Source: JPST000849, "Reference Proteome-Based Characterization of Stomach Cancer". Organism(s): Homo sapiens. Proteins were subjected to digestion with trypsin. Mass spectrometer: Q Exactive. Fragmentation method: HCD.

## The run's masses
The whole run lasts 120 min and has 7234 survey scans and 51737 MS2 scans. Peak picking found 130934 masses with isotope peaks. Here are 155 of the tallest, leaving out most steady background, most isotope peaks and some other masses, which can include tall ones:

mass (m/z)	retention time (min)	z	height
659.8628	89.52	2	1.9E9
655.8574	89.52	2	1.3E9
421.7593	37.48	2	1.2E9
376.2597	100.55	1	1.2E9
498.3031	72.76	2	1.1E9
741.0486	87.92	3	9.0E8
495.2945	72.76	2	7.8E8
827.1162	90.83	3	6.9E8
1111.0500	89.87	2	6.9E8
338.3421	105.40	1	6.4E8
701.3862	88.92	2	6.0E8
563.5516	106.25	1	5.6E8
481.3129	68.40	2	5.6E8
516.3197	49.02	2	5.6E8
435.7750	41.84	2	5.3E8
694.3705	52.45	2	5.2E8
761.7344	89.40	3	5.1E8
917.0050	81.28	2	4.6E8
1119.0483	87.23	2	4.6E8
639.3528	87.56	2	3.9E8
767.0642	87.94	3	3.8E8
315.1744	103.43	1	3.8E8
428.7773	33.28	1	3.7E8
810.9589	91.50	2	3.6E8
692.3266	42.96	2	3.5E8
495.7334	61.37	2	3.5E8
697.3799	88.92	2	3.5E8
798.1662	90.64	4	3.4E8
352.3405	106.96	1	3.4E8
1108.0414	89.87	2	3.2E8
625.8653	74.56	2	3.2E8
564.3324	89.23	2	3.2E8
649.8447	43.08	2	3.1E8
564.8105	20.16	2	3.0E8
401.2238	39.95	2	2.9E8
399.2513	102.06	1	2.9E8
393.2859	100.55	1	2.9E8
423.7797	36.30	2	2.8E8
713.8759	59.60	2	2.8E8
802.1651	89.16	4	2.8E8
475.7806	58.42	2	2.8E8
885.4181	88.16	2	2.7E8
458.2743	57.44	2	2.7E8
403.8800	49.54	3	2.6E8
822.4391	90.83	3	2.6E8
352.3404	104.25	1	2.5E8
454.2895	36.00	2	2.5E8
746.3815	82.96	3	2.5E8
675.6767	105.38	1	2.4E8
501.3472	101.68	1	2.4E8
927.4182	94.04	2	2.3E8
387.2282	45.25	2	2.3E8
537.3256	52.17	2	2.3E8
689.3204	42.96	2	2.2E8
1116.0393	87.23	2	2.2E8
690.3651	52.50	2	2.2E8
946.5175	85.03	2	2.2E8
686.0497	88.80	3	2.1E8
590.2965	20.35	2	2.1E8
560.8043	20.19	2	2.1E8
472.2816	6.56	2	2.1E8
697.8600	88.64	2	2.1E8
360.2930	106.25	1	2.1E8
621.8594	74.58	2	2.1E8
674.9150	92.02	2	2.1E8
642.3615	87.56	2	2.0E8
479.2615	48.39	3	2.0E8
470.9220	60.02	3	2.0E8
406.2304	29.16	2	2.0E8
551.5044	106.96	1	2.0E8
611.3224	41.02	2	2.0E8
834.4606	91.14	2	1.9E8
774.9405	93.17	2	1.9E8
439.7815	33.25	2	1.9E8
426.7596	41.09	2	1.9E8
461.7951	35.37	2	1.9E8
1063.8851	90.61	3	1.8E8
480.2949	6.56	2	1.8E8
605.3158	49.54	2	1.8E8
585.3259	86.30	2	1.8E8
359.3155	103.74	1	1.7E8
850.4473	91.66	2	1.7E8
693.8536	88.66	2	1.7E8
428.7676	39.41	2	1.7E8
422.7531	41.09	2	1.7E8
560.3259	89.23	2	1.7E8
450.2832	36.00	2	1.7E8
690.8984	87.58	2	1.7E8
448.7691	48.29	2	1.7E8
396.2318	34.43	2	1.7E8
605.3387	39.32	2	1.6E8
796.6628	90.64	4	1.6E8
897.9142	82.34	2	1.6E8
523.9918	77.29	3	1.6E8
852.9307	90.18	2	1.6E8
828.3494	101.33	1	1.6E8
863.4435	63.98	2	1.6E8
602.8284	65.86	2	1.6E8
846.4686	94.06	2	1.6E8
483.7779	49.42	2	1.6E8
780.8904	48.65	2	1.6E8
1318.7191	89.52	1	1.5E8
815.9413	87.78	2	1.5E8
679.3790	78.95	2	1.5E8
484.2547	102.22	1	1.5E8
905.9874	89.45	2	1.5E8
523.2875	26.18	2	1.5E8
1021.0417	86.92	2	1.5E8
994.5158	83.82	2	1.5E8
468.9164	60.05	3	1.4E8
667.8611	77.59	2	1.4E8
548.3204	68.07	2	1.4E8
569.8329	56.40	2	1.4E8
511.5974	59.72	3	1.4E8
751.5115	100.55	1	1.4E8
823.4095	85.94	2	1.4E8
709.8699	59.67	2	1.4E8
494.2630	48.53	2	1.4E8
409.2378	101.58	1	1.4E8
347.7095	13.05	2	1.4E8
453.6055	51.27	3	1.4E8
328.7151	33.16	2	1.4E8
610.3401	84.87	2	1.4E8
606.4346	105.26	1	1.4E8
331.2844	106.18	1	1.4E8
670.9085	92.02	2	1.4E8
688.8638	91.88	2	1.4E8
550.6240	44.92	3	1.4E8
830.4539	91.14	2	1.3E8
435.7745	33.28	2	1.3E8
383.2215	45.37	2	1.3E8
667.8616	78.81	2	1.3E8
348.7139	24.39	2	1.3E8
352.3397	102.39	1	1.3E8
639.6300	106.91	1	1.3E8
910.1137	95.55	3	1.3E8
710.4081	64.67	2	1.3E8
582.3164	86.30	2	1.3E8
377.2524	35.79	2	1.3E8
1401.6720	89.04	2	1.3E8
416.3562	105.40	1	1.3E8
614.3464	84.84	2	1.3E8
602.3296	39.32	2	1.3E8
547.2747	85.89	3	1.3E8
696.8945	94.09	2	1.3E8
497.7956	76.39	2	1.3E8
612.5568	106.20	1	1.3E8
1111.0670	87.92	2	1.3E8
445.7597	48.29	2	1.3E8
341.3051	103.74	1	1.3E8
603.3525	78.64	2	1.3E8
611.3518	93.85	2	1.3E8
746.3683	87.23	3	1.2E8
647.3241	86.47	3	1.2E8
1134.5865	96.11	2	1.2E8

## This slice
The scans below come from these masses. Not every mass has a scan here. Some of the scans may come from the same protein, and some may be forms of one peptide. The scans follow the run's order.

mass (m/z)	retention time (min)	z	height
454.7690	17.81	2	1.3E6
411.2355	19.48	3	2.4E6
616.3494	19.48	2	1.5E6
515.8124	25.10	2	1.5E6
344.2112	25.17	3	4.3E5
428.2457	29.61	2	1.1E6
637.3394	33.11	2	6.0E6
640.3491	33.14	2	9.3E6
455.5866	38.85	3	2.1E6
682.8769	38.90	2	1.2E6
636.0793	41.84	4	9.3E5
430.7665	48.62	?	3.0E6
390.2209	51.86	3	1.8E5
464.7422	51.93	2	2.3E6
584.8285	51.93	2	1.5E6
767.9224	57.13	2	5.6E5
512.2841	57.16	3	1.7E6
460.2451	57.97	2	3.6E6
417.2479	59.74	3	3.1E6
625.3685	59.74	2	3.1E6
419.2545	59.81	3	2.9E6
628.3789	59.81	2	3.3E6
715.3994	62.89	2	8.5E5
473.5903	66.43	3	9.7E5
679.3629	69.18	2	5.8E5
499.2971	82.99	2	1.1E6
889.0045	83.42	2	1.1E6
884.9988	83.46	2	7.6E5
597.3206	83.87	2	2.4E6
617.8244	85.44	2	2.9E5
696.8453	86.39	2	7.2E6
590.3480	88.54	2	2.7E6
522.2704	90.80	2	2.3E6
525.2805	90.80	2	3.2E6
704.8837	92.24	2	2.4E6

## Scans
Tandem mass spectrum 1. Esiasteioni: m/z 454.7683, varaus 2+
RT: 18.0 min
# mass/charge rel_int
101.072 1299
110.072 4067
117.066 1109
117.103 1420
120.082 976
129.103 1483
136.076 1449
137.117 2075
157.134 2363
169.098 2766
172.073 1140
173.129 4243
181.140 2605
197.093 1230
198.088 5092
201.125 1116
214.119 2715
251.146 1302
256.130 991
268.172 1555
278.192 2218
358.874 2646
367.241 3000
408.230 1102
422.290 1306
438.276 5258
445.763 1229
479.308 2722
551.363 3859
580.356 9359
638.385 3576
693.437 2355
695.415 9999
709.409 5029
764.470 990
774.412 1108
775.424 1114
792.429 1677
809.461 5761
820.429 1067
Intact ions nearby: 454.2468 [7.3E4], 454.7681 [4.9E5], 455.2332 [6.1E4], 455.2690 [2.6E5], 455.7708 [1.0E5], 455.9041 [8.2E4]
Marked peaks:
181.140,y1+ +R[Label:13C(6)]
268.172,y2+ +S
367.241,y3+ +V
438.276,y4+ +A
551.363,y5+ +L
695.415,y7+ +GS
809.461,y8+ +N
214.119,b2+ +VN
251.146,y2-NH3+
792.429,y8-NH3+
197.093,b2-NH3+
445.763,precursor-H2O++
172.073,int(NG)
173.129,int(SL-CO)
201.125,int(SL)
Best hit: VNGSLAVSR[Label:13C(6)]
How sure: firm

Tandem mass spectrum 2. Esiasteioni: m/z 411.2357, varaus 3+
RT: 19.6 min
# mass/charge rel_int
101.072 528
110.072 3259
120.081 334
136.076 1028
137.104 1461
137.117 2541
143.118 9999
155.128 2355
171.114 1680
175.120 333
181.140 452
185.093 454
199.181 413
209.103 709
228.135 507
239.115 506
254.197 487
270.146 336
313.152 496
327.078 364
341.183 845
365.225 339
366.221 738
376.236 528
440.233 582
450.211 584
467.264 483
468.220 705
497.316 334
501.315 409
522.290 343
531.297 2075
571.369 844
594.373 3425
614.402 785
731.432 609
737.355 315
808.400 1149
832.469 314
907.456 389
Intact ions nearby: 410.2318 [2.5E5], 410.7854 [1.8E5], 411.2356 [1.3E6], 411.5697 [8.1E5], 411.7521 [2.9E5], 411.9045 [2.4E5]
Marked peaks:
155.128,y1+ +K[Label:13C(6)15N(2)]
254.197,y2+ +V
497.316,y5+ +TAA
594.373,y6+ +P
731.432,y7+ +H
366.221,y7++
832.469,y8+ +T
467.264,y9++ +T
531.297,y11++ +GA
171.114,b2+ +GL
228.135,b3+ +G
907.456,b10+
137.117,y1-H2O+
522.290,y11-H2O++
143.118,a2+
239.115,int(TH)
270.146,int(PTA)
341.183,int(PTAA)
110.072,Imm-H
Best hit: GLGATTHPTAAVK[Label:13C(6)15N(2)]
How sure: firm

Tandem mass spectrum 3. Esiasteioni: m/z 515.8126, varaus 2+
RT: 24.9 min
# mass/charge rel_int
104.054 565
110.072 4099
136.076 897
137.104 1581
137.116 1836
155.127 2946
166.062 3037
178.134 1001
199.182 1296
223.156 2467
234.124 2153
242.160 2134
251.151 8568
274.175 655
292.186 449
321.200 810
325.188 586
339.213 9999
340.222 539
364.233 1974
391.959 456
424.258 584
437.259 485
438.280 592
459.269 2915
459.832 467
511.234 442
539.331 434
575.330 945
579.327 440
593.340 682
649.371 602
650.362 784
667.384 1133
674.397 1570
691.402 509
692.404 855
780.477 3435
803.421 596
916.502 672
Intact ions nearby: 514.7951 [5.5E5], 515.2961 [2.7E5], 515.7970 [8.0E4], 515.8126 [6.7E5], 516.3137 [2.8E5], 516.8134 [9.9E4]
Marked peaks:
155.127,y1+ +K[Label:13C(6)15N(2)]
242.160,y2+ +S
339.213,y3+ +P
438.280,y4+ +V
539.331,y5+ +T
667.384,y6+ +Q
780.477,y7+ +L
459.269,y8++ +H
251.151,b2+ +LH
364.233,b3+ +L
593.340,b5+ +QT
692.404,b6+ +V
137.116,y1-H2O+
321.200,y3-H2O+
649.371,y6-H2O+
650.362,y6-NH3+
325.188,y6-H2O++
575.330,b5-H2O+
674.397,b6-H2O+
223.156,a2+
110.072,Imm-H
Best hit: LHLQTVPSK[Label:13C(6)15N(2)]
How sure: firm

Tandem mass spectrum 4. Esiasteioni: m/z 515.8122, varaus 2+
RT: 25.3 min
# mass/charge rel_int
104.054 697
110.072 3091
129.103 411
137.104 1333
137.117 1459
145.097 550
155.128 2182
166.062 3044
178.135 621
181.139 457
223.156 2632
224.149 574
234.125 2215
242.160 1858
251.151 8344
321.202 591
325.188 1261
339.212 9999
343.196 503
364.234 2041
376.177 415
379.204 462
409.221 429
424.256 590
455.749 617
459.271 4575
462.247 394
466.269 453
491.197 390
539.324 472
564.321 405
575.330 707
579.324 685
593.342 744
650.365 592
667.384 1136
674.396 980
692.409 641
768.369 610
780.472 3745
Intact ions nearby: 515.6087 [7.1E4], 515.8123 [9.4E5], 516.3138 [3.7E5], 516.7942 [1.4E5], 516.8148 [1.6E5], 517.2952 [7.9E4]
The same precursor as scan 3 and at about the same time. Recurring here: scan 3's b6+, y1+, y2+, y3+, y5+, y6+, y7+ and y8++.
Marked peaks:
155.128,y1+ +K[Label:13C(6)15N(2)]
242.160,y2+ +S
339.212,y3+ +P
539.324,y5+ +TV
667.384,y6+ +Q
780.472,y7+ +L
459.271,y8++ +H
251.151,b2+ +LH
364.234,b3+ +L
593.342,b5+ +QT
692.409,b6+ +V
137.117,y1-H2O+
224.149,y2-H2O+
321.202,y3-H2O+
650.365,y6-NH3+
325.188,y6-H2O++
575.330,b5-H2O+
674.396,b6-H2O+
223.156,a2+
343.196,int(LQT)
110.072,Imm-H
Best hit: LHLQTVPSK[Label:13C(6)15N(2)]
How sure: firm

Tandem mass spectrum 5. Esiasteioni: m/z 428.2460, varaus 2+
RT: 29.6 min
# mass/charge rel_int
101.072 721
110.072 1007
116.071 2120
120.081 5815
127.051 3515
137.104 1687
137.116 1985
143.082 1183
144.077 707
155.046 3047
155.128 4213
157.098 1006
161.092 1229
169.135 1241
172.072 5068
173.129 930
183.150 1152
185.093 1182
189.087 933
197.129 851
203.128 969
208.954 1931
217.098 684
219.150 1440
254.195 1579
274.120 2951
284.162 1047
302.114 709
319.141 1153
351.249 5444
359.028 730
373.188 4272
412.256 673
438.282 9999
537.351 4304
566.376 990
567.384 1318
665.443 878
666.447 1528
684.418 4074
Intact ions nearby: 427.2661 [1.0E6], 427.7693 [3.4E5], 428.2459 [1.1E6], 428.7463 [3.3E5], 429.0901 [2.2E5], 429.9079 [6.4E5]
Marked peaks:
155.128,y1+ +K[Label:13C(6)15N(2)]
254.195,y2+ +V
351.249,y3+ +P
438.282,y4+ +S
537.351,y5+ +V
684.418,y6+ +F
172.072,b2+ +GN
319.141,b3+ +F
137.116,y1-H2O+
155.046,b2-NH3+
302.114,b3-NH3+
144.077,a2+
157.098,int(SP-CO)
169.135,int(PV-CO)
185.093,int(SP)
197.129,int(PV)
284.162,int(VSP)
120.081,Imm-F
Best hit: GNFVSPVK[Label:13C(6)15N(2)]
How sure: firm

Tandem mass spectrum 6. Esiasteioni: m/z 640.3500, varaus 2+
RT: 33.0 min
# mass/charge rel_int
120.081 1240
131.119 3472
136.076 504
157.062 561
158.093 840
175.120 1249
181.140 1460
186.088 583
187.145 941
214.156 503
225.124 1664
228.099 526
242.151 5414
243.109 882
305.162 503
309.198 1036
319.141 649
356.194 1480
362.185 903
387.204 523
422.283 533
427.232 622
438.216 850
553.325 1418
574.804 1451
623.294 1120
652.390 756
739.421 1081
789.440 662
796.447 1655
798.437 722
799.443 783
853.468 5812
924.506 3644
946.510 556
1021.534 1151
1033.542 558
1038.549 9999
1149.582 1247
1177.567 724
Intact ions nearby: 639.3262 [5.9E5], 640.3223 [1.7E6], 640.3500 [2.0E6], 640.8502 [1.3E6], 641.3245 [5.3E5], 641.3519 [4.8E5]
Marked peaks:
181.140,y1+ +R[Label:13C(6)]
309.198,y2+ +Q
422.283,y3+ +I
553.325,y4+ +M
652.390,y5+ +V
739.421,y6+ +S
796.447,y7+ +G
853.468,y8+ +G
924.506,y9+ +A
1038.549,y10+ +N
242.151,b2+ +IQ
356.194,b3+ +N
427.232,b4+ +A
1149.582,y11-NH3+
574.804,y11-H2O++
225.124,b2-NH3+
214.156,a2+
158.093,int(NA-CO)
186.088,int(NA)
243.109,int(QN)
Best hit: IQNAGGSVMIQR[Label:13C(6)]
How sure: firm

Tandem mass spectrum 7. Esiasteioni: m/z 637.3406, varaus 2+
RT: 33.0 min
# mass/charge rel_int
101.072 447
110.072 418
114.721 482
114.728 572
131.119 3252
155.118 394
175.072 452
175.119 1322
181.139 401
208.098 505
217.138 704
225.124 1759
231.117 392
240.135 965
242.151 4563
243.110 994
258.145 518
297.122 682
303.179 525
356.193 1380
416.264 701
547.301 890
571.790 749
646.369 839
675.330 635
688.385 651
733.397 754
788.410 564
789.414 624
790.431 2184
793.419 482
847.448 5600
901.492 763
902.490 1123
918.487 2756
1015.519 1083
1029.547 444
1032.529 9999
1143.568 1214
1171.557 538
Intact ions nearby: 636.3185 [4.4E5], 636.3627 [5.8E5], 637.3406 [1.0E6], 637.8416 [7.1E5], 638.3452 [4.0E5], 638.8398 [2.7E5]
Compared with scan 6, this peptide measures about 6.02 Da lighter. Shared peaks include that scan's b2+ and b3+. Shifted by that mass: that scan's y1+ to 175.119, y2+ to 303.179, y3+ to 416.264, y4+ to 547.301, y5+ to 646.369.
Marked peaks:
175.119,y1+ +R
303.179,y2+ +Q
416.264,y3+ +I
547.301,y4+ +M
646.369,y5+ +V
733.397,y6+ +S
790.431,y7+ +G
847.448,y8+ +G
918.487,y9+ +A
1032.529,y10+ +N
242.151,b2+ +IQ
356.193,b3+ +N
1015.519,y10-NH3+
1143.568,y11-NH3+
571.790,y11-H2O++
225.124,b2-NH3+
231.117,int(VM)
243.110,int(QN)
101.072,Imm-Q
Best hit: IQNAGGSVMIQR
How sure: firm

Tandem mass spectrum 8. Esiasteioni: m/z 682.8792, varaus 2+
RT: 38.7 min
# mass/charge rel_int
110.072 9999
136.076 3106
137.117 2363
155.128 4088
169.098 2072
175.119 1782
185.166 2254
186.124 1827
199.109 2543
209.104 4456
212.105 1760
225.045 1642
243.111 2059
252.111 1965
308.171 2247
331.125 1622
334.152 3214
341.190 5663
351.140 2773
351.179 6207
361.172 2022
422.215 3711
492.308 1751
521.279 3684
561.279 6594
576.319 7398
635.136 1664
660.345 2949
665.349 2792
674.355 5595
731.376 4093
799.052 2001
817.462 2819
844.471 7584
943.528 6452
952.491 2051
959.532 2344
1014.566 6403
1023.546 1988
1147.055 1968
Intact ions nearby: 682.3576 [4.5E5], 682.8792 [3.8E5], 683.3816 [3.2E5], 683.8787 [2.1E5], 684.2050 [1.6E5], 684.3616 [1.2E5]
Marked peaks:
155.128,y1+ +K[Label:13C(6)15N(2)]
341.190,y3+ +GE
561.279,y5+ +GY
660.345,y6+ +V
731.376,y7+ +A
844.471,y8+ +L
943.528,y9+ +V
1014.566,y10+ +A
576.319,y11++ +H
351.179,b3+ +VNH
422.215,b4+ +A
521.279,b5+ +V
137.117,y1-H2O+
334.152,b3-NH3+
186.124,a2+
674.355,precursor-NH3++
209.104,int(HA)
252.111,int(NH)
308.171,int(HAV)
110.072,Imm-H
136.076,Imm-Y
Best hit: VNHAVLAVGYGEK[Label:13C(6)15N(2)]
How sure: firm

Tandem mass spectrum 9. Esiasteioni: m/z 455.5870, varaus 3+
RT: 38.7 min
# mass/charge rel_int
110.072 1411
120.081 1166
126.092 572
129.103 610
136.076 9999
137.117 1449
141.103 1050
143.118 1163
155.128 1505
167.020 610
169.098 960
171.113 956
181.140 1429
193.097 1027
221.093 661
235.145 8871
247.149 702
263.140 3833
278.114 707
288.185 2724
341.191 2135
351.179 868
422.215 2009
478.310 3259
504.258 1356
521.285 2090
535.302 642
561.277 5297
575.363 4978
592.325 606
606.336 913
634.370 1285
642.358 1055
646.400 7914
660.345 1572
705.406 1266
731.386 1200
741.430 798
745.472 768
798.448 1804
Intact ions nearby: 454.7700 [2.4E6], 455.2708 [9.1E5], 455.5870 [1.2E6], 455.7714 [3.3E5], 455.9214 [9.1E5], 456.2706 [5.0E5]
Same neutral mass as scan 8, in a different charge state and at about the same time. Recurring here: scan 8's b3+, b4+, b5+, y1+, y3+, y5+, y6+ and y7+.
Marked peaks:
155.128,y1+ +K[Label:13C(6)15N(2)]
341.191,y3+ +GE
504.258,y4+ +Y
561.277,y5+ +G
660.345,y6+ +V
731.386,y7+ +A
351.179,b3+ +VNH
422.215,b4+ +A
521.285,b5+ +V
634.370,b6+ +L
705.406,b7+ +A
137.117,y1-H2O+
278.114,int(GYG)
110.072,Imm-H
136.076,Imm-Y
Best hit: VNHAVLAVGYGEK[Label:13C(6)15N(2)]
How sure: firm

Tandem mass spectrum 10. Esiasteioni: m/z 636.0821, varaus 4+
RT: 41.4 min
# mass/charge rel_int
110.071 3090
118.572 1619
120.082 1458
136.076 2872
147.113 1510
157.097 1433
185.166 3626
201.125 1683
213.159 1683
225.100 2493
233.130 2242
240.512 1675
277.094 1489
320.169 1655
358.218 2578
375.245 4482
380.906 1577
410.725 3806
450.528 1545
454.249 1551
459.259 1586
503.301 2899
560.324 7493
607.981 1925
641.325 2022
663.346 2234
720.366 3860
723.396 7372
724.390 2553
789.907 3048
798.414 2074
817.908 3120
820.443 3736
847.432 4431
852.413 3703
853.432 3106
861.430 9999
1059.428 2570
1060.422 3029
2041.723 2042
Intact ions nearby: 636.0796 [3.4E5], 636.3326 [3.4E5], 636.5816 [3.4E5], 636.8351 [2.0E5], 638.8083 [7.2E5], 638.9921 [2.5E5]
Marked peaks:
375.245,y3+ +PPR[Label:13C(6)]
503.301,y4+ +Q
560.324,y5+ +G
723.396,y6+ +Y
820.443,y7+ +P
410.725,y7++
798.414,y15++
607.981,y17+++ +PE
663.346,b7+
720.366,b8+ +G
817.908,b17++
861.430,b18++ +S
358.218,y3-NH3+
789.907,y15-NH3++
852.413,b18-H2O++
201.125,int(SL)
136.076,Imm-Y
Best hit: R[Label:13C(6)]PSGTGTGPEDGR[Label:13C(6)]PSLGSPYGQPPR[Label:13C(6)]
How sure: good

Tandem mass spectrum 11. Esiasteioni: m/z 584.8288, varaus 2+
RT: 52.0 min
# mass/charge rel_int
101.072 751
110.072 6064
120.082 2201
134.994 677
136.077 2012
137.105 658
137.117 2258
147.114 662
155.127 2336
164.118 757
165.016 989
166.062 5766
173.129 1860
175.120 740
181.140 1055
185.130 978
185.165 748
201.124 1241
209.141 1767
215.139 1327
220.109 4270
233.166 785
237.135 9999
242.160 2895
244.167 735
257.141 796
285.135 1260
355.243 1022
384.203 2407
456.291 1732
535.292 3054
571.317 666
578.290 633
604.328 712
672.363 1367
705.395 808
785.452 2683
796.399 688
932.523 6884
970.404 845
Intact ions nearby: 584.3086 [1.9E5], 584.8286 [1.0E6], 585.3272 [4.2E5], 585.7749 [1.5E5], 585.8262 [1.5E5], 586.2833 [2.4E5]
Marked peaks:
155.127,y1+ +K[Label:13C(6)15N(2)]
242.160,y2+ +S
355.243,y3+ +L
456.291,y4+ +T
571.317,y5+ +D
672.363,y6+ +T
785.452,y7+ +I
932.523,y8+ +F
535.292,y9++ +H
237.135,b2+ +VH
384.203,b3+ +F
137.117,y1-H2O+
796.399,b7-H2O+
209.141,a2+
173.129,int(LS-CO)
201.124,int(LS)
215.139,int(IT)
257.141,int(HF-CO)
285.135,int(HF)
110.072,Imm-H
120.082,Imm-F
Best hit: VHFITDTLSK[Label:13C(6)15N(2)]
How sure: firm

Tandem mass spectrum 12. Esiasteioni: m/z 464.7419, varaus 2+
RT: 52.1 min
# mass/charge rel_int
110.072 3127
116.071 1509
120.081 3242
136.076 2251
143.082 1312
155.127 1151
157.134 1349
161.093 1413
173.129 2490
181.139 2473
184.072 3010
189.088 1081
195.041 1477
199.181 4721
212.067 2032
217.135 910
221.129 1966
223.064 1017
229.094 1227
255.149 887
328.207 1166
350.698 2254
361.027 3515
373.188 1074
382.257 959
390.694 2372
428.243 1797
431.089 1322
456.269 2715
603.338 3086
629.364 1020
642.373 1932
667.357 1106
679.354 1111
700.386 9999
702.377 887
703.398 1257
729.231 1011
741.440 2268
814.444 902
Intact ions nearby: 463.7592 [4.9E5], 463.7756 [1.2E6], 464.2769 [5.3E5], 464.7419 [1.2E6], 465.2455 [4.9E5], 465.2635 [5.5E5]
Marked peaks:
181.139,y1+ +R[Label:13C(6)]
328.207,y2+ +F
456.269,y3+ +Q
603.338,y4+ +F
700.386,y5+ +P
350.698,y5++
814.444,y6+ +N
229.094,b2+ +NN
212.067,b2-NH3+
373.188,int(PFQ)
120.081,Imm-F
Best hit: NNPFQFR[Label:13C(6)]
How sure: firm

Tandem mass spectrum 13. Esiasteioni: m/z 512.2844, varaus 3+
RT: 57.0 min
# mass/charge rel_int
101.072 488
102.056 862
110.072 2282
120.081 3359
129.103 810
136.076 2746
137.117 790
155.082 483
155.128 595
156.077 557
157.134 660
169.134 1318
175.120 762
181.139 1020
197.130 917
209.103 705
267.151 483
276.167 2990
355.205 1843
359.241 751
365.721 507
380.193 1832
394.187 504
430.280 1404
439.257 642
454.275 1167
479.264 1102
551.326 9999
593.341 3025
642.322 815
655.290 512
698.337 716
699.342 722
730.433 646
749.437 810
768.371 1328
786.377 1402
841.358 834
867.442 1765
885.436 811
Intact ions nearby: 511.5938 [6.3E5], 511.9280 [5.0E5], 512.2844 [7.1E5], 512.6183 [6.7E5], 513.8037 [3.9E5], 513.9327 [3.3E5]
Marked peaks:
181.139,y1+ +R[Label:13C(6)]
355.205,y3+ +SS
454.275,y4+ +V
551.326,y5+ +P
276.167,y5++
380.193,b3+ +ELH
479.264,b4+ +V
642.322,b5+ +Y
699.342,b6+ +G
786.377,b7+ +S
885.436,b8+ +V
768.371,b7-H2O+
867.442,b8-H2O+
102.056,a1+
169.134,int(VP-CO)
197.130,int(VP)
110.072,Imm-H
136.076,Imm-Y
Best hit: ELHVYGSVVPVSSR[Label:13C(6)]
How sure: firm

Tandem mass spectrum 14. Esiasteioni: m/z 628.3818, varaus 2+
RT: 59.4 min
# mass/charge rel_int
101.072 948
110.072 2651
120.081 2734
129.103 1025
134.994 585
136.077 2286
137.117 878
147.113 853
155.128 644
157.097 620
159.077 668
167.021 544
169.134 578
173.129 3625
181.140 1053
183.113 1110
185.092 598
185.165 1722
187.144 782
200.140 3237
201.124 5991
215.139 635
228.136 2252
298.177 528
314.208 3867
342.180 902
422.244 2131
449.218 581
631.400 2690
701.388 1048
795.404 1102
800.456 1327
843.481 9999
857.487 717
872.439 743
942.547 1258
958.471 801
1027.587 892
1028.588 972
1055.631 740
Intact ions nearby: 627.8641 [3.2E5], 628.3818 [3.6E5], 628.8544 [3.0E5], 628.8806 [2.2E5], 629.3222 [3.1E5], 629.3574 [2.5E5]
Marked peaks:
181.140,y1+ +R[Label:13C(6)]
631.400,y5+
843.481,y7+ +PD
422.244,y7++
942.547,y8+ +V
1055.631,y9+ +L
201.124,b2+ +SL
314.208,b3+ +L
183.113,b2-H2O+
173.129,a2+
187.144,int(IT-CO)
215.139,int(IT)
449.218,int(VPDH)
110.072,Imm-H
Best hit: SLLVPDHVITR[Label:13C(6)]
How sure: firm

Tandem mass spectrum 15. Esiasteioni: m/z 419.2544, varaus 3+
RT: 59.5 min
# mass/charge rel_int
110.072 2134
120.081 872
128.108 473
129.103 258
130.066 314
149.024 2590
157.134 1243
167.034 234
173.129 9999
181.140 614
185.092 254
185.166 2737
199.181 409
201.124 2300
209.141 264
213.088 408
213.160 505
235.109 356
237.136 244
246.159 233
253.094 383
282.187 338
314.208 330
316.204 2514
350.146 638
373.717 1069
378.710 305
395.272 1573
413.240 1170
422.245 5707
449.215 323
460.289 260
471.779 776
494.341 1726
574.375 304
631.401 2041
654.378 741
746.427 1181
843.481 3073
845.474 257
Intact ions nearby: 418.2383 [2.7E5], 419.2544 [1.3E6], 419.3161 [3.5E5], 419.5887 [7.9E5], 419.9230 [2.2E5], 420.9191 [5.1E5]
The same neutral mass as scan 14, in a different charge state and at about the same time. The peaks in common include scan 14's b2+, b3+, y1+, y5+, y7+ and y7++.
Marked peaks:
181.140,y1+ +R[Label:13C(6)]
282.187,y2+ +T
395.272,y3+ +I
494.341,y4+ +V
631.401,y5+ +H
316.204,y5++
746.427,y6+ +D
373.717,y6++
843.481,y7+ +P
422.245,y7++
471.779,y8++ +V
201.124,b2+ +SL
314.208,b3+ +L
413.240,y7-H2O++
173.129,a2+
185.092,int(PD-CO)
185.166,int(LV-CO)
209.141,int(HV-CO)
213.088,int(PD)
213.160,int(LV)
237.136,int(HV)
253.094,int(DH)
350.146,int(PDH)
449.215,int(VPDH)
110.072,Imm-H
Best hit: SLLVPDHVITR[Label:13C(6)]
How sure: firm

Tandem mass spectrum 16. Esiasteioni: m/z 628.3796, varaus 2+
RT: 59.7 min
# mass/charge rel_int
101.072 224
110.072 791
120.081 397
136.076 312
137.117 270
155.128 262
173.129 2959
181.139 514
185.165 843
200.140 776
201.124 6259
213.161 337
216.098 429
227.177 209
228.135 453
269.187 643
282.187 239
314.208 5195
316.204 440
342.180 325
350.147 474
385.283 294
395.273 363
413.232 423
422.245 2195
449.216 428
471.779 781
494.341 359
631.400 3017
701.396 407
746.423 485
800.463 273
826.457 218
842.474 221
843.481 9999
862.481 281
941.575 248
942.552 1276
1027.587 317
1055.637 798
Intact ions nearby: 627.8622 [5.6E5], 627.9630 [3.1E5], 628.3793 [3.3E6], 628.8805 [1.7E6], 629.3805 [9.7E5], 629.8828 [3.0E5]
Same neutral mass as scan 15, at another charge and at about the same time. Shared peaks include that scan's y3+, y4+, y5+, y5++, y6+, y7+, y7++ and y8++.
Marked peaks:
181.139,y1+ +R[Label:13C(6)]
282.187,y2+ +T
395.273,y3+ +I
494.341,y4+ +V
631.400,y5+ +H
316.204,y5++
746.423,y6+ +D
843.481,y7+ +P
422.245,y7++
942.552,y8+ +V
471.779,y8++
1055.637,y9+ +L
201.124,b2+ +SL
314.208,b3+ +L
826.457,y7-NH3+
173.129,a2+
185.165,int(LV-CO)
213.161,int(LV)
227.177,int(LL)
350.147,int(PDH)
449.216,int(VPDH)
110.072,Imm-H
Best hit: SLLVPDHVITR[Label:13C(6)]
How sure: firm

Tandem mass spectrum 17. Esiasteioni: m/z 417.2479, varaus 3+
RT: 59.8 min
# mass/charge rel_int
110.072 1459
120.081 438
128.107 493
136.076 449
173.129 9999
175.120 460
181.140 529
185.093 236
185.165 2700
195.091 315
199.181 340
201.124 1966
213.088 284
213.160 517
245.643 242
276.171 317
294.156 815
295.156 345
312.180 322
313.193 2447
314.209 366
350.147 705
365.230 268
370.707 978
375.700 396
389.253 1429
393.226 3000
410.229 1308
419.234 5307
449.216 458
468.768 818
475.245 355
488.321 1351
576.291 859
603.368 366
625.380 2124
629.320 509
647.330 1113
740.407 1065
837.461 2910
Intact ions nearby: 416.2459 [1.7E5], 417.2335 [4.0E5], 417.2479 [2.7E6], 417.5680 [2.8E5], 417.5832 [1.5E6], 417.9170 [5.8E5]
Against scan 15, this peptide measures about 6.02 Da lighter. Recurring here: scan 15's b2+ and b3+. Moved by the same mass: that scan's y1+ to 175.120, y2+ to 276.171, y3+ to 389.253, y4+ to 488.321, y5+ to 625.380.
Marked peaks:
175.120,y1+ +R
276.171,y2+ +T
389.253,y3+ +I
488.321,y4+ +V
625.380,y5+ +H
313.193,y5++
740.407,y6+ +D
370.707,y6++
837.461,y7+ +P
419.234,y7++
468.768,y8++ +V
201.124,b2+ +SL
314.209,b3+ +L
410.229,y7-H2O++
173.129,a2+
185.093,int(PD-CO)
185.165,int(LV-CO)
213.088,int(PD)
213.160,int(LV)
350.147,int(PDH)
449.216,int(VPDH)
110.072,Imm-H
Best hit: SLLVPDHVITR
How sure: firm

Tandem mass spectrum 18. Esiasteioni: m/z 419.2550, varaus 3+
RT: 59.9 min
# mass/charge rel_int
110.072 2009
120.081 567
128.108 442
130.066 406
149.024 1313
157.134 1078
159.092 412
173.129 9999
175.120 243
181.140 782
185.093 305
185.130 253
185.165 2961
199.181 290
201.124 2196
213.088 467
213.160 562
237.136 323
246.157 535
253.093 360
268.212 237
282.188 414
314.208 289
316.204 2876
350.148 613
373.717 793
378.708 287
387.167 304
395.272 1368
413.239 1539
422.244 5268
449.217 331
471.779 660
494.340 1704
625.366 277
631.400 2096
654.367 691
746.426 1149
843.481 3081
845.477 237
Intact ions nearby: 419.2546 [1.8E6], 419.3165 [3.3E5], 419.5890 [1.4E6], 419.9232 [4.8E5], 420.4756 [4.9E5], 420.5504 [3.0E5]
Same neutral mass as scan 16, in a different charge state and at about the same time. Shared peaks include scan 16's y3+, y4+, y5+, y5++, y6+, y7+, y7++ and y8++.
Marked peaks:
181.140,y1+ +R[Label:13C(6)]
282.188,y2+ +T
395.272,y3+ +I
494.340,y4+ +V
631.400,y5+ +H
316.204,y5++
746.426,y6+ +D
373.717,y6++
843.481,y7+ +P
422.244,y7++
471.779,y8++ +V
201.124,b2+ +SL
314.208,b3+ +L
413.239,y7-H2O++
173.129,a2+
185.093,int(PD-CO)
185.165,int(LV-CO)
213.088,int(PD)
213.160,int(LV)
237.136,int(HV)
253.093,int(DH)
350.148,int(PDH)
449.217,int(VPDH)
110.072,Imm-H
Best hit: SLLVPDHVITR[Label:13C(6)]
How sure: firm

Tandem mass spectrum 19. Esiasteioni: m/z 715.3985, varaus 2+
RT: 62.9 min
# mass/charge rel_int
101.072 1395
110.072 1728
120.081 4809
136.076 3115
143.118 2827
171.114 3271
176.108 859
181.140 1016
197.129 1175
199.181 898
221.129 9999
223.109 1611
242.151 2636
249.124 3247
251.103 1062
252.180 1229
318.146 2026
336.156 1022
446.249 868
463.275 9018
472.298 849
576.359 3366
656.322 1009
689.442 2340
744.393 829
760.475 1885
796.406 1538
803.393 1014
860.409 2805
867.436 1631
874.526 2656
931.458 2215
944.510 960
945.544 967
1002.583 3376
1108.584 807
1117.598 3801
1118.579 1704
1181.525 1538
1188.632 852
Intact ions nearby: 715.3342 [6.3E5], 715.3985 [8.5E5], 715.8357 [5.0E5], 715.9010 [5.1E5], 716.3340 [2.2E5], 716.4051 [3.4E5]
Marked peaks:
181.140,y1+ +R[Label:13C(6)]
463.275,y4+ +PAN
576.359,y5+ +L
689.442,y6+ +L
760.475,y7+ +A
874.526,y8+ +N
945.544,y9+ +A
1002.583,y10+ +G
1117.598,y11+ +D
1188.632,y12+ +A
171.114,b2+ +GI
242.151,b3+ +A
446.249,y4-NH3+
1118.579,b13-NH3+
143.118,a2+
Best hit: GIAADGANALLPANR[Label:13C(6)]
How sure: firm

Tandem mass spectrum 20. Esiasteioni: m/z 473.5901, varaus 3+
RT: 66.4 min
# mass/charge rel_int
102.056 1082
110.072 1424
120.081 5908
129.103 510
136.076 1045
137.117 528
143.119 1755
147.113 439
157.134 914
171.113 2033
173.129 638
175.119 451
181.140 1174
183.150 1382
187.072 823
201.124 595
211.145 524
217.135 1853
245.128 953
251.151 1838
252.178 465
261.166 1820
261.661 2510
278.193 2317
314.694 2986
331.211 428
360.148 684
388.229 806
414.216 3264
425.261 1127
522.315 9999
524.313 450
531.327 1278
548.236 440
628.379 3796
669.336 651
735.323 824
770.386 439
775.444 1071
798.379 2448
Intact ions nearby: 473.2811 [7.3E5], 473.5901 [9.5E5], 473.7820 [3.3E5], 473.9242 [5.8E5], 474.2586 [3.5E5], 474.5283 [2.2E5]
Marked peaks:
181.140,y1+ +R[Label:13C(6)]
278.193,y2+ +P
425.261,y3+ +F
522.315,y4+ +P
261.661,y4++
251.151,b2+ +LH
414.216,b3+ +Y
669.336,b6+ +PTG
798.379,b7+ +E
261.166,y2-NH3+
770.386,a7+
187.072,int(GE)
217.135,int(PF-CO)
245.128,int(PF)
102.056,Imm-E
110.072,Imm-H
120.081,Imm-F
136.076,Imm-Y
Best hit: LHYPTGEVPFPR[Label:13C(6)]
How sure: firm

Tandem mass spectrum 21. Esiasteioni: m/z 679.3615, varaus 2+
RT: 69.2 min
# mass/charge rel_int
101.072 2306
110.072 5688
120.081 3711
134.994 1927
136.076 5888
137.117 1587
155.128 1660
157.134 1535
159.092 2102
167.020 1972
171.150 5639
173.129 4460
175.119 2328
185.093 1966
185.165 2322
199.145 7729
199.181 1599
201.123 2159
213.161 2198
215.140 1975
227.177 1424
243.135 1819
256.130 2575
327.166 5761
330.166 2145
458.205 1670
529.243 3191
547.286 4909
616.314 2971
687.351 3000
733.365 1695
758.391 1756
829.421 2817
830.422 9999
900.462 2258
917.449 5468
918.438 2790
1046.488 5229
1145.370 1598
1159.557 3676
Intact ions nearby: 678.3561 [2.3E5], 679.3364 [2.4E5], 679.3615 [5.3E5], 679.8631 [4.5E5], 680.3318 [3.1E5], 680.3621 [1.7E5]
Marked peaks:
175.119,y1+ +R
547.286,y5+
733.365,y6+ +W
830.422,y7+ +P
917.449,y8+ +S
1046.488,y9+ +E
199.145,b2+ +VV
171.150,a2+
330.166,int(LES)
458.205,int(WPSS)
159.092,Imm-W
Best hit: VVLESPWPSSTR
How sure: firm

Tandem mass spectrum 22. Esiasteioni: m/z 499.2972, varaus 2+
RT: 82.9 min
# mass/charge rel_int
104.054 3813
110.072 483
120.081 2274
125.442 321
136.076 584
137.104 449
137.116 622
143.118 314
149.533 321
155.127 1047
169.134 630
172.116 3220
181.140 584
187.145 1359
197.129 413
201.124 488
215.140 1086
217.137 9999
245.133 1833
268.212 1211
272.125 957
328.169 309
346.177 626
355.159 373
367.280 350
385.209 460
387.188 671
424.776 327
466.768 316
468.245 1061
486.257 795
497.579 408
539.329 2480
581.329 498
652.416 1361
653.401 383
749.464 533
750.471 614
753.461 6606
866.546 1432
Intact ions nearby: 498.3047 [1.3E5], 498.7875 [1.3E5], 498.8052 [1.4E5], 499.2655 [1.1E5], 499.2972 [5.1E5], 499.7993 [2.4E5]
Marked peaks:
155.127,y1+ +K[Label:13C(6)15N(2)]
268.212,y2+ +I
367.280,y3+ +V
539.329,y5+ +GD
652.416,y6+ +I
753.461,y7+ +T
866.546,y8+ +L
245.133,b2+ +ML
346.177,b3+ +T
137.116,y1-H2O+
328.169,b3-H2O+
217.137,a2+
187.145,int(LT-CO)
197.129,int(LT-H2O)
215.140,int(LT)
272.125,int(GDV)
385.209,int(IGDV)
387.188,int(TIGD)
104.054,Imm-M
Best hit: MLTIGDVIK[Label:13C(6)15N(2)]
How sure: firm

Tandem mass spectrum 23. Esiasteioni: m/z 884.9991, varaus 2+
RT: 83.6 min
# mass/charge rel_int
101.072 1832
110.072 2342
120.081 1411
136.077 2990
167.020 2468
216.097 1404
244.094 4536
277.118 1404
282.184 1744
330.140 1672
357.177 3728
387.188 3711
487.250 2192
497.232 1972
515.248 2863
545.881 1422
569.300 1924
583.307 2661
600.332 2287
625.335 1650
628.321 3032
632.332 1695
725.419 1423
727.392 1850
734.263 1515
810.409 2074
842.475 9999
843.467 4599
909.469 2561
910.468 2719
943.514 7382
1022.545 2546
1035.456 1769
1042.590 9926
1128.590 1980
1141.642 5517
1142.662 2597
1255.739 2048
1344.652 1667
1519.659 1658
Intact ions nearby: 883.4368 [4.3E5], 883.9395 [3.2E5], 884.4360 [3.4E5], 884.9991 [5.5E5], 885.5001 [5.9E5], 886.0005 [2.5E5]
Marked peaks:
632.332,y6+
842.475,y8+ +PI
943.514,y9+ +T
1042.590,y10+ +V
1141.642,y11+ +V
387.188,b4+
515.248,b5+ +Q
628.321,b6+ +L
727.392,b7+ +V
497.232,b5-H2O+
910.468,b9-NH3+
487.250,a5+
600.332,a6+
216.097,int(SQ)
357.177,int(IDQ)
Best hit: TGIDQLVVTPISQAQAK
How sure: good

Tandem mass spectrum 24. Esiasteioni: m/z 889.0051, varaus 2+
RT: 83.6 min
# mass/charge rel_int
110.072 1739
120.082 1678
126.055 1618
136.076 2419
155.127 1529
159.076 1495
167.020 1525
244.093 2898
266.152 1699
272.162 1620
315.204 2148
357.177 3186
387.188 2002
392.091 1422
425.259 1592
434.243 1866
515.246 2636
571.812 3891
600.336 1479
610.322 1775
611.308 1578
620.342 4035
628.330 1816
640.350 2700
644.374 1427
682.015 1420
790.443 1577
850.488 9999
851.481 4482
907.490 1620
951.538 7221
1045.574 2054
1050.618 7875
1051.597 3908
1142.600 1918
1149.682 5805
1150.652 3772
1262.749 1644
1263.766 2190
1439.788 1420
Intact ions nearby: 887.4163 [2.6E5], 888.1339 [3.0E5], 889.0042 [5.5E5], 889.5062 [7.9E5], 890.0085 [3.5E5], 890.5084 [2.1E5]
Against scan 23, this peptide measures about 8.01 Da heavier. Recurring here: that scan's b4+, b5+ and b6+. Shifted by that mass: that scan's y6+ to 640.350, y8+ to 850.488, y9+ to 951.538.
Marked peaks:
155.127,y1+ +K[Label:13C(6)15N(2)]
425.259,y4+ +AQA
640.350,y6+ +SQ
850.488,y8+ +PI
951.538,y9+ +T
1149.682,y11+ +VV
1262.749,y12+ +L
159.076,b2+ +TG
272.162,b3+ +I
387.188,b4+ +D
515.246,b5+ +Q
628.330,b6+ +L
610.322,b6-H2O+
611.308,b6-NH3+
600.336,a6+
244.093,int(DQ)
357.177,int(IDQ)
Best hit: TGIDQLVVTPISQAQAK[Label:13C(6)15N(2)]
How sure: firm

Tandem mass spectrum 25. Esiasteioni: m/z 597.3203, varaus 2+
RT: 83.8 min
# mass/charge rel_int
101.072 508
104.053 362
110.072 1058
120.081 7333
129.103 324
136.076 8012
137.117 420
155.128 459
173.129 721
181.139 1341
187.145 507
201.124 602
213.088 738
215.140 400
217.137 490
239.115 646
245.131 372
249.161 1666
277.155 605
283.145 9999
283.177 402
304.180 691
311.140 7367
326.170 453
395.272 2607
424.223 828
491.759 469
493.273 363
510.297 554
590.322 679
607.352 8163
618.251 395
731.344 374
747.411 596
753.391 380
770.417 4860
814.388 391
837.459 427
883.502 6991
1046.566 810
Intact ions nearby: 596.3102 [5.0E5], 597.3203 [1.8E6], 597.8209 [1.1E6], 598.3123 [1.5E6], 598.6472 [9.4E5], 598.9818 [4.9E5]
Marked peaks:
181.139,y1+ +R[Label:13C(6)]
395.272,y3+ +IT
510.297,y4+ +D
607.352,y5+ +P
304.180,y5++
770.417,y6+ +Y
883.502,y7+ +L
1046.566,y8+ +Y
311.140,b2+ +FY
424.223,b3+ +L
493.273,y4-NH3+
590.322,y5-NH3+
753.391,y6-NH3+
283.145,a2+
187.145,int(IT-CO)
213.088,int(PD)
215.140,int(IT)
249.161,int(YL-CO)
277.155,int(YL)
326.170,int(PDI)
120.081,Imm-F
136.076,Imm-Y
Best hit: FYLYPDITR[Label:13C(6)]
How sure: firm

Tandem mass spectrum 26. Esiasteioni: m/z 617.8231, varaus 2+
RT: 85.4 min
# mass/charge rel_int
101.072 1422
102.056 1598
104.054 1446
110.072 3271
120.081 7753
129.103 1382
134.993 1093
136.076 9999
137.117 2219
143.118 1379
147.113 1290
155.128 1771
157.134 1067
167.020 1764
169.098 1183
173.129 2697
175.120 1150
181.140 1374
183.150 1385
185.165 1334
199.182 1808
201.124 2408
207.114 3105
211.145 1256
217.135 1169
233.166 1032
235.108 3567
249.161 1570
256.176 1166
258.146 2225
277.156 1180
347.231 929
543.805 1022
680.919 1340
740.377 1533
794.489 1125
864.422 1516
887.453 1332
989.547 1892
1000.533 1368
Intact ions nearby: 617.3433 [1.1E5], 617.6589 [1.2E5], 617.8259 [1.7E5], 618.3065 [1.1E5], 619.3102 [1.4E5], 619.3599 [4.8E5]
Marked peaks:
147.113,y1+ +K
347.231,y3+ +SL
740.377,y6+ +TYE
887.453,y7+ +F
1000.533,y8+ +L
235.108,b2+ +YA
129.103,y1-H2O+
207.114,a2+
102.056,Imm-E
120.081,Imm-F
136.076,Imm-Y
Best hit: YALFTYESLK
How sure: firm

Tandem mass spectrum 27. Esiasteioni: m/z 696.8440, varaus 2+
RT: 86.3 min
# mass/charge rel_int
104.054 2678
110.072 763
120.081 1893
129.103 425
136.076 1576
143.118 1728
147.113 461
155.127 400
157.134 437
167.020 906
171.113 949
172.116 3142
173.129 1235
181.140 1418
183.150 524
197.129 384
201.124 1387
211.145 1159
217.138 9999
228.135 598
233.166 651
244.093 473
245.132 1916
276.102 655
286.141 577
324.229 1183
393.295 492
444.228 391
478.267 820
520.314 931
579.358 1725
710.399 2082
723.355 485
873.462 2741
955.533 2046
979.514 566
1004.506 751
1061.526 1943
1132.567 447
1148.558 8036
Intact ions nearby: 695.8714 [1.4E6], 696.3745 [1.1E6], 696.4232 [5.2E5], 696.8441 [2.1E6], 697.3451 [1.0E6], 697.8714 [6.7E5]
Marked peaks:
181.140,y1+ +R[Label:13C(6)]
393.295,y3+ +LV
579.358,y5+ +GE
710.399,y6+ +M
873.462,y7+ +Y
1004.506,y8+ +M
1061.526,y9+ +G
1148.558,y10+ +S
245.132,b2+ +MI
217.138,a2+
173.129,int(IS-CO)
201.124,int(IS)
276.102,int(SGM)
104.054,Imm-M
136.076,Imm-Y
Best hit: MISGMYMGELVR[Label:13C(6)]
How sure: firm

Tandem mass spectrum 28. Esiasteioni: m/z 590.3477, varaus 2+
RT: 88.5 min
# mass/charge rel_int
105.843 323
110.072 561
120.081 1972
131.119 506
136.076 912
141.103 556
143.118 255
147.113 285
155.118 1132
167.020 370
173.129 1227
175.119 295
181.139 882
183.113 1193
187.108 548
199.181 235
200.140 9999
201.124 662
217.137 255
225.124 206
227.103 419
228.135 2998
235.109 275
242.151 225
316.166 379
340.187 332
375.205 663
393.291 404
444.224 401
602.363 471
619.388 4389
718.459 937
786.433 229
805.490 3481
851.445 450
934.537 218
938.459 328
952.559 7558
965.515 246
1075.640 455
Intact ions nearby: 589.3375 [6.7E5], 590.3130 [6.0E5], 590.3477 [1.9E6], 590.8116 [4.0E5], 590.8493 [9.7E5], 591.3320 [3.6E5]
Marked peaks:
181.139,y1+ +R[Label:13C(6)]
393.291,y3+ +IV
619.388,y5+ +PE
718.459,y6+ +V
805.490,y7+ +S
952.559,y8+ +F
228.135,b2+ +NI
375.205,b3+ +F
602.363,y5-NH3+
444.224,b4-H2O+
200.140,a2+
187.108,int(SV)
227.103,int(PE)
235.109,int(FS)
340.187,int(PEI)
120.081,Imm-F
Best hit: NIFSVPEIVR[Label:13C(6)]
How sure: firm

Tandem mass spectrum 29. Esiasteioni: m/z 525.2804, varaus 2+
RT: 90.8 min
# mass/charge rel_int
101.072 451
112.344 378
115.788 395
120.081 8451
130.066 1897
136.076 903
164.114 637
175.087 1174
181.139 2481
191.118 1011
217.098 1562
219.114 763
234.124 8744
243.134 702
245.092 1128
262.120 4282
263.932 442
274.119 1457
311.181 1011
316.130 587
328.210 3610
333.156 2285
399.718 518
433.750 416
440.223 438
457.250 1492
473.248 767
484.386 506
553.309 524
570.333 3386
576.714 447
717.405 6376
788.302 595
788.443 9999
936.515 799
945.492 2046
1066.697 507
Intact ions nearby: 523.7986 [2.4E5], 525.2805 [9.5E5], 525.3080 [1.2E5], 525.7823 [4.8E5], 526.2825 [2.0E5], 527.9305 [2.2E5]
Marked peaks:
181.139,y1+ +R[Label:13C(6)]
328.210,y2+ +F
457.250,y3+ +E
570.333,y4+ +L
717.405,y5+ +F
788.443,y6+ +A
262.120,b2+ +NF
333.156,b3+ +A
164.114,y1-NH3+
311.181,y2-NH3+
440.223,y3-NH3+
553.309,y4-NH3+
245.092,b2-NH3+
316.130,b3-NH3+
234.124,a2+
191.118,int(FA-CO)
219.114,int(FA)
243.134,int(LE)
120.081,Imm-F
Best hit: NFAFLEFR[Label:13C(6)]
How sure: firm

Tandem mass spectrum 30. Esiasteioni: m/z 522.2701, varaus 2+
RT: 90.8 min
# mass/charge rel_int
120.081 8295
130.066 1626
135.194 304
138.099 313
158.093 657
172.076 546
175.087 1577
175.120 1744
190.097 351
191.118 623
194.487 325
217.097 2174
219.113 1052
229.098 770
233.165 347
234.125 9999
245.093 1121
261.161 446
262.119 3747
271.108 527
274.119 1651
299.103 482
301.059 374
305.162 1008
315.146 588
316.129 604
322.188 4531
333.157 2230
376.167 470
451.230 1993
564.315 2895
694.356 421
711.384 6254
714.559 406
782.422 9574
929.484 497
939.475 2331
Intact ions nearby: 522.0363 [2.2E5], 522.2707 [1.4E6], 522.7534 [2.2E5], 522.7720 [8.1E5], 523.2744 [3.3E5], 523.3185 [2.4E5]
Compared with scan 29, this peptide measures about 6.02 Da lighter. The peaks in common include that scan's b2+ and b3+. Shifted by that mass: that scan's y1+ to 175.120, y2+ to 322.188, y3+ to 451.230, y4+ to 564.315, y5+ to 711.384.
Marked peaks:
175.120,y1+ +R
322.188,y2+ +F
451.230,y3+ +E
564.315,y4+ +L
711.384,y5+ +F
782.422,y6+ +A
929.484,y7+ +F
262.119,b2+ +NF
333.157,b3+ +A
158.093,y1-NH3+
694.356,y5-NH3+
245.093,b2-NH3+
315.146,b3-H2O+
316.129,b3-NH3+
234.125,a2+
305.162,a3+
191.118,int(FA-CO)
219.113,int(FA)
233.165,int(FL-CO)
261.161,int(FL)
120.081,Imm-F
Best hit: NFAFLEFR
How sure: firm

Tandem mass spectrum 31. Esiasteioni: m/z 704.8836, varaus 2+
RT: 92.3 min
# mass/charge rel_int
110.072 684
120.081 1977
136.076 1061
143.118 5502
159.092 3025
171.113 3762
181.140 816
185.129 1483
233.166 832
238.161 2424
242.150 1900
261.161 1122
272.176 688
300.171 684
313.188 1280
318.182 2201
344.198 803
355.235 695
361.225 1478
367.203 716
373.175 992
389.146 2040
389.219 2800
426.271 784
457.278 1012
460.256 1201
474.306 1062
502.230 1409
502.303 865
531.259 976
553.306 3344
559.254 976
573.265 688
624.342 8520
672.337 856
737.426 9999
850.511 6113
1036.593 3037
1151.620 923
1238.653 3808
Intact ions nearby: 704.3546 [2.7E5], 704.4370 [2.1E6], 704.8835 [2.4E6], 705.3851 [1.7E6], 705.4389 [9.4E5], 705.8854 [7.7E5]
Marked peaks:
181.140,y1+ +R[Label:13C(6)]
238.161,y2+ +G
367.203,y3+ +E
553.306,y5+ +SV
624.342,y6+ +A
737.426,y7+ +I
850.511,y8+ +L
1036.593,y9+ +W
1151.620,y10+ +D
1238.653,y11+ +S
171.113,b2+ +AV
373.175,b4+ +SD
559.254,b5+ +W
672.337,b6+ +L
143.118,a2+
531.259,a5+
185.129,int(IA)
272.176,int(WL-CO)
300.171,int(WL)
389.146,int(SDW)
502.230,int(SDWL)
159.092,Imm-W
Best hit: AVSDWLIASVEGR[Label:13C(6)]
How sure: firm

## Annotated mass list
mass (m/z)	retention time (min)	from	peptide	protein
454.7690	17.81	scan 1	VNGSLAVSR[Label:13C(6)]	PPM1B (or a close relative)
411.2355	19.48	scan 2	GLGATTHPTAAVK[Label:13C(6)15N(2)]	HK2
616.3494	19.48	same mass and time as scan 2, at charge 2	GLGATTHPTAAVK[Label:13C(6)15N(2)]	HK2
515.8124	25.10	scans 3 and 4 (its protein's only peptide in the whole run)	LHLQTVPSK[Label:13C(6)15N(2)]	MRPS24 (rests on one peptide)
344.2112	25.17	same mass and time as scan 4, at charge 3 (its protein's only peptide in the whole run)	LHLQTVPSK[Label:13C(6)15N(2)]	MRPS24 (rests on one peptide)
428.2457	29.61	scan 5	GNFVSPVK[Label:13C(6)15N(2)]	CTSH
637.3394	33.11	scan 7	IQNAGGSVMIQR	PPM1B (or a close relative)
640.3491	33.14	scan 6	IQNAGGSVMIQR[Label:13C(6)]	PPM1B (or a close relative)
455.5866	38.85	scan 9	VNHAVLAVGYGEK[Label:13C(6)15N(2)]	CTSH
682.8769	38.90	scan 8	VNHAVLAVGYGEK[Label:13C(6)15N(2)]	CTSH
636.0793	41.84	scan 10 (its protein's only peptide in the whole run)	R[Label:13C(6)]PSGTGTGPEDGR[Label:13C(6)]PSLGSPYGQPPR[Label:13C(6)]	PDLIM4 (rests on one peptide)
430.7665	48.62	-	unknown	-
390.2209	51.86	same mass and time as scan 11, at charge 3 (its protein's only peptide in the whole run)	VHFITDTLSK[Label:13C(6)15N(2)]	POLB (rests on one peptide)
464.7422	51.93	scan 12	NNPFQFR[Label:13C(6)]	CPSF2
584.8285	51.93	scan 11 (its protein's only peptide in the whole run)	VHFITDTLSK[Label:13C(6)15N(2)]	POLB (rests on one peptide)
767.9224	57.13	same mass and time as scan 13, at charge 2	ELHVYGSVVPVSSR[Label:13C(6)]	ELP3
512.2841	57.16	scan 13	ELHVYGSVVPVSSR[Label:13C(6)]	ELP3
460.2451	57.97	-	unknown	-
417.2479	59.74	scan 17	SLLVPDHVITR	AK4
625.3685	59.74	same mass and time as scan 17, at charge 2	SLLVPDHVITR	AK4
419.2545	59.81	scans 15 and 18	SLLVPDHVITR[Label:13C(6)]	AK4
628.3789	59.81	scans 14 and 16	SLLVPDHVITR[Label:13C(6)]	AK4
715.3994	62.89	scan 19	GIAADGANALLPANR[Label:13C(6)]	RPAP3
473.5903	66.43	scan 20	LHYPTGEVPFPR[Label:13C(6)]	DENND4C
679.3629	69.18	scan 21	VVLESPWPSSTR	DENND4C
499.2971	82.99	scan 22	MLTIGDVIK[Label:13C(6)15N(2)]	ELP3
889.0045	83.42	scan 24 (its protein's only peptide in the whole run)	TGIDQLVVTPISQAQAK[Label:13C(6)15N(2)]	DHX8 (rests on one peptide)
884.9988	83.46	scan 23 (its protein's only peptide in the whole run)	TGIDQLVVTPISQAQAK	DHX8 (rests on one peptide)
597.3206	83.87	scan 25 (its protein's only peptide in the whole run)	FYLYPDITR[Label:13C(6)]	SLC6A6 (rests on one peptide)
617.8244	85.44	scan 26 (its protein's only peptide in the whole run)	YALFTYESLK	MYO10 (rests on one peptide)
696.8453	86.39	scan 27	MISGMYMGELVR[Label:13C(6)]	HK2
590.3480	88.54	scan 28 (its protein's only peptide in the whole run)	NIFSVPEIVR[Label:13C(6)]	EXOC3 (rests on one peptide)
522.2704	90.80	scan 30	NFAFLEFR	U2AF2
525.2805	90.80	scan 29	NFAFLEFR[Label:13C(6)]	U2AF2
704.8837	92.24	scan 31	AVSDWLIASVEGR[Label:13C(6)]	NCLN

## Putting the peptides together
- Scans 1, 6 and 7: 2 peptides of Protein phosphatase 1B (PPM1B, O75688). These scans cover residues 180-200 of its 479 residues. Each could also come from a close relative.
- Scans 2 and 27: 2 peptides of Hexokinase-2 (HK2, P52789). These scans cover residues 50-62 and 296-307 of its 917 residues.
- Scans 5, 8 and 9: 2 peptides of Pro-cathepsin H (CTSH, P09668). These scans cover residues 126-133 and 279-291 of its 335 residues.
- Scans 13 and 22: 2 peptides of Elongator complex protein 3 (ELP3, Q9H9T3). These scans cover residues 16-24 and 474-487 of its 547 residues.
- Scans 20 and 21: 2 peptides of DENN domain-containing protein 4C (DENND4C, Q5VZ89). These scans cover residues 864-875 and 1445-1456 of its 1909 residues.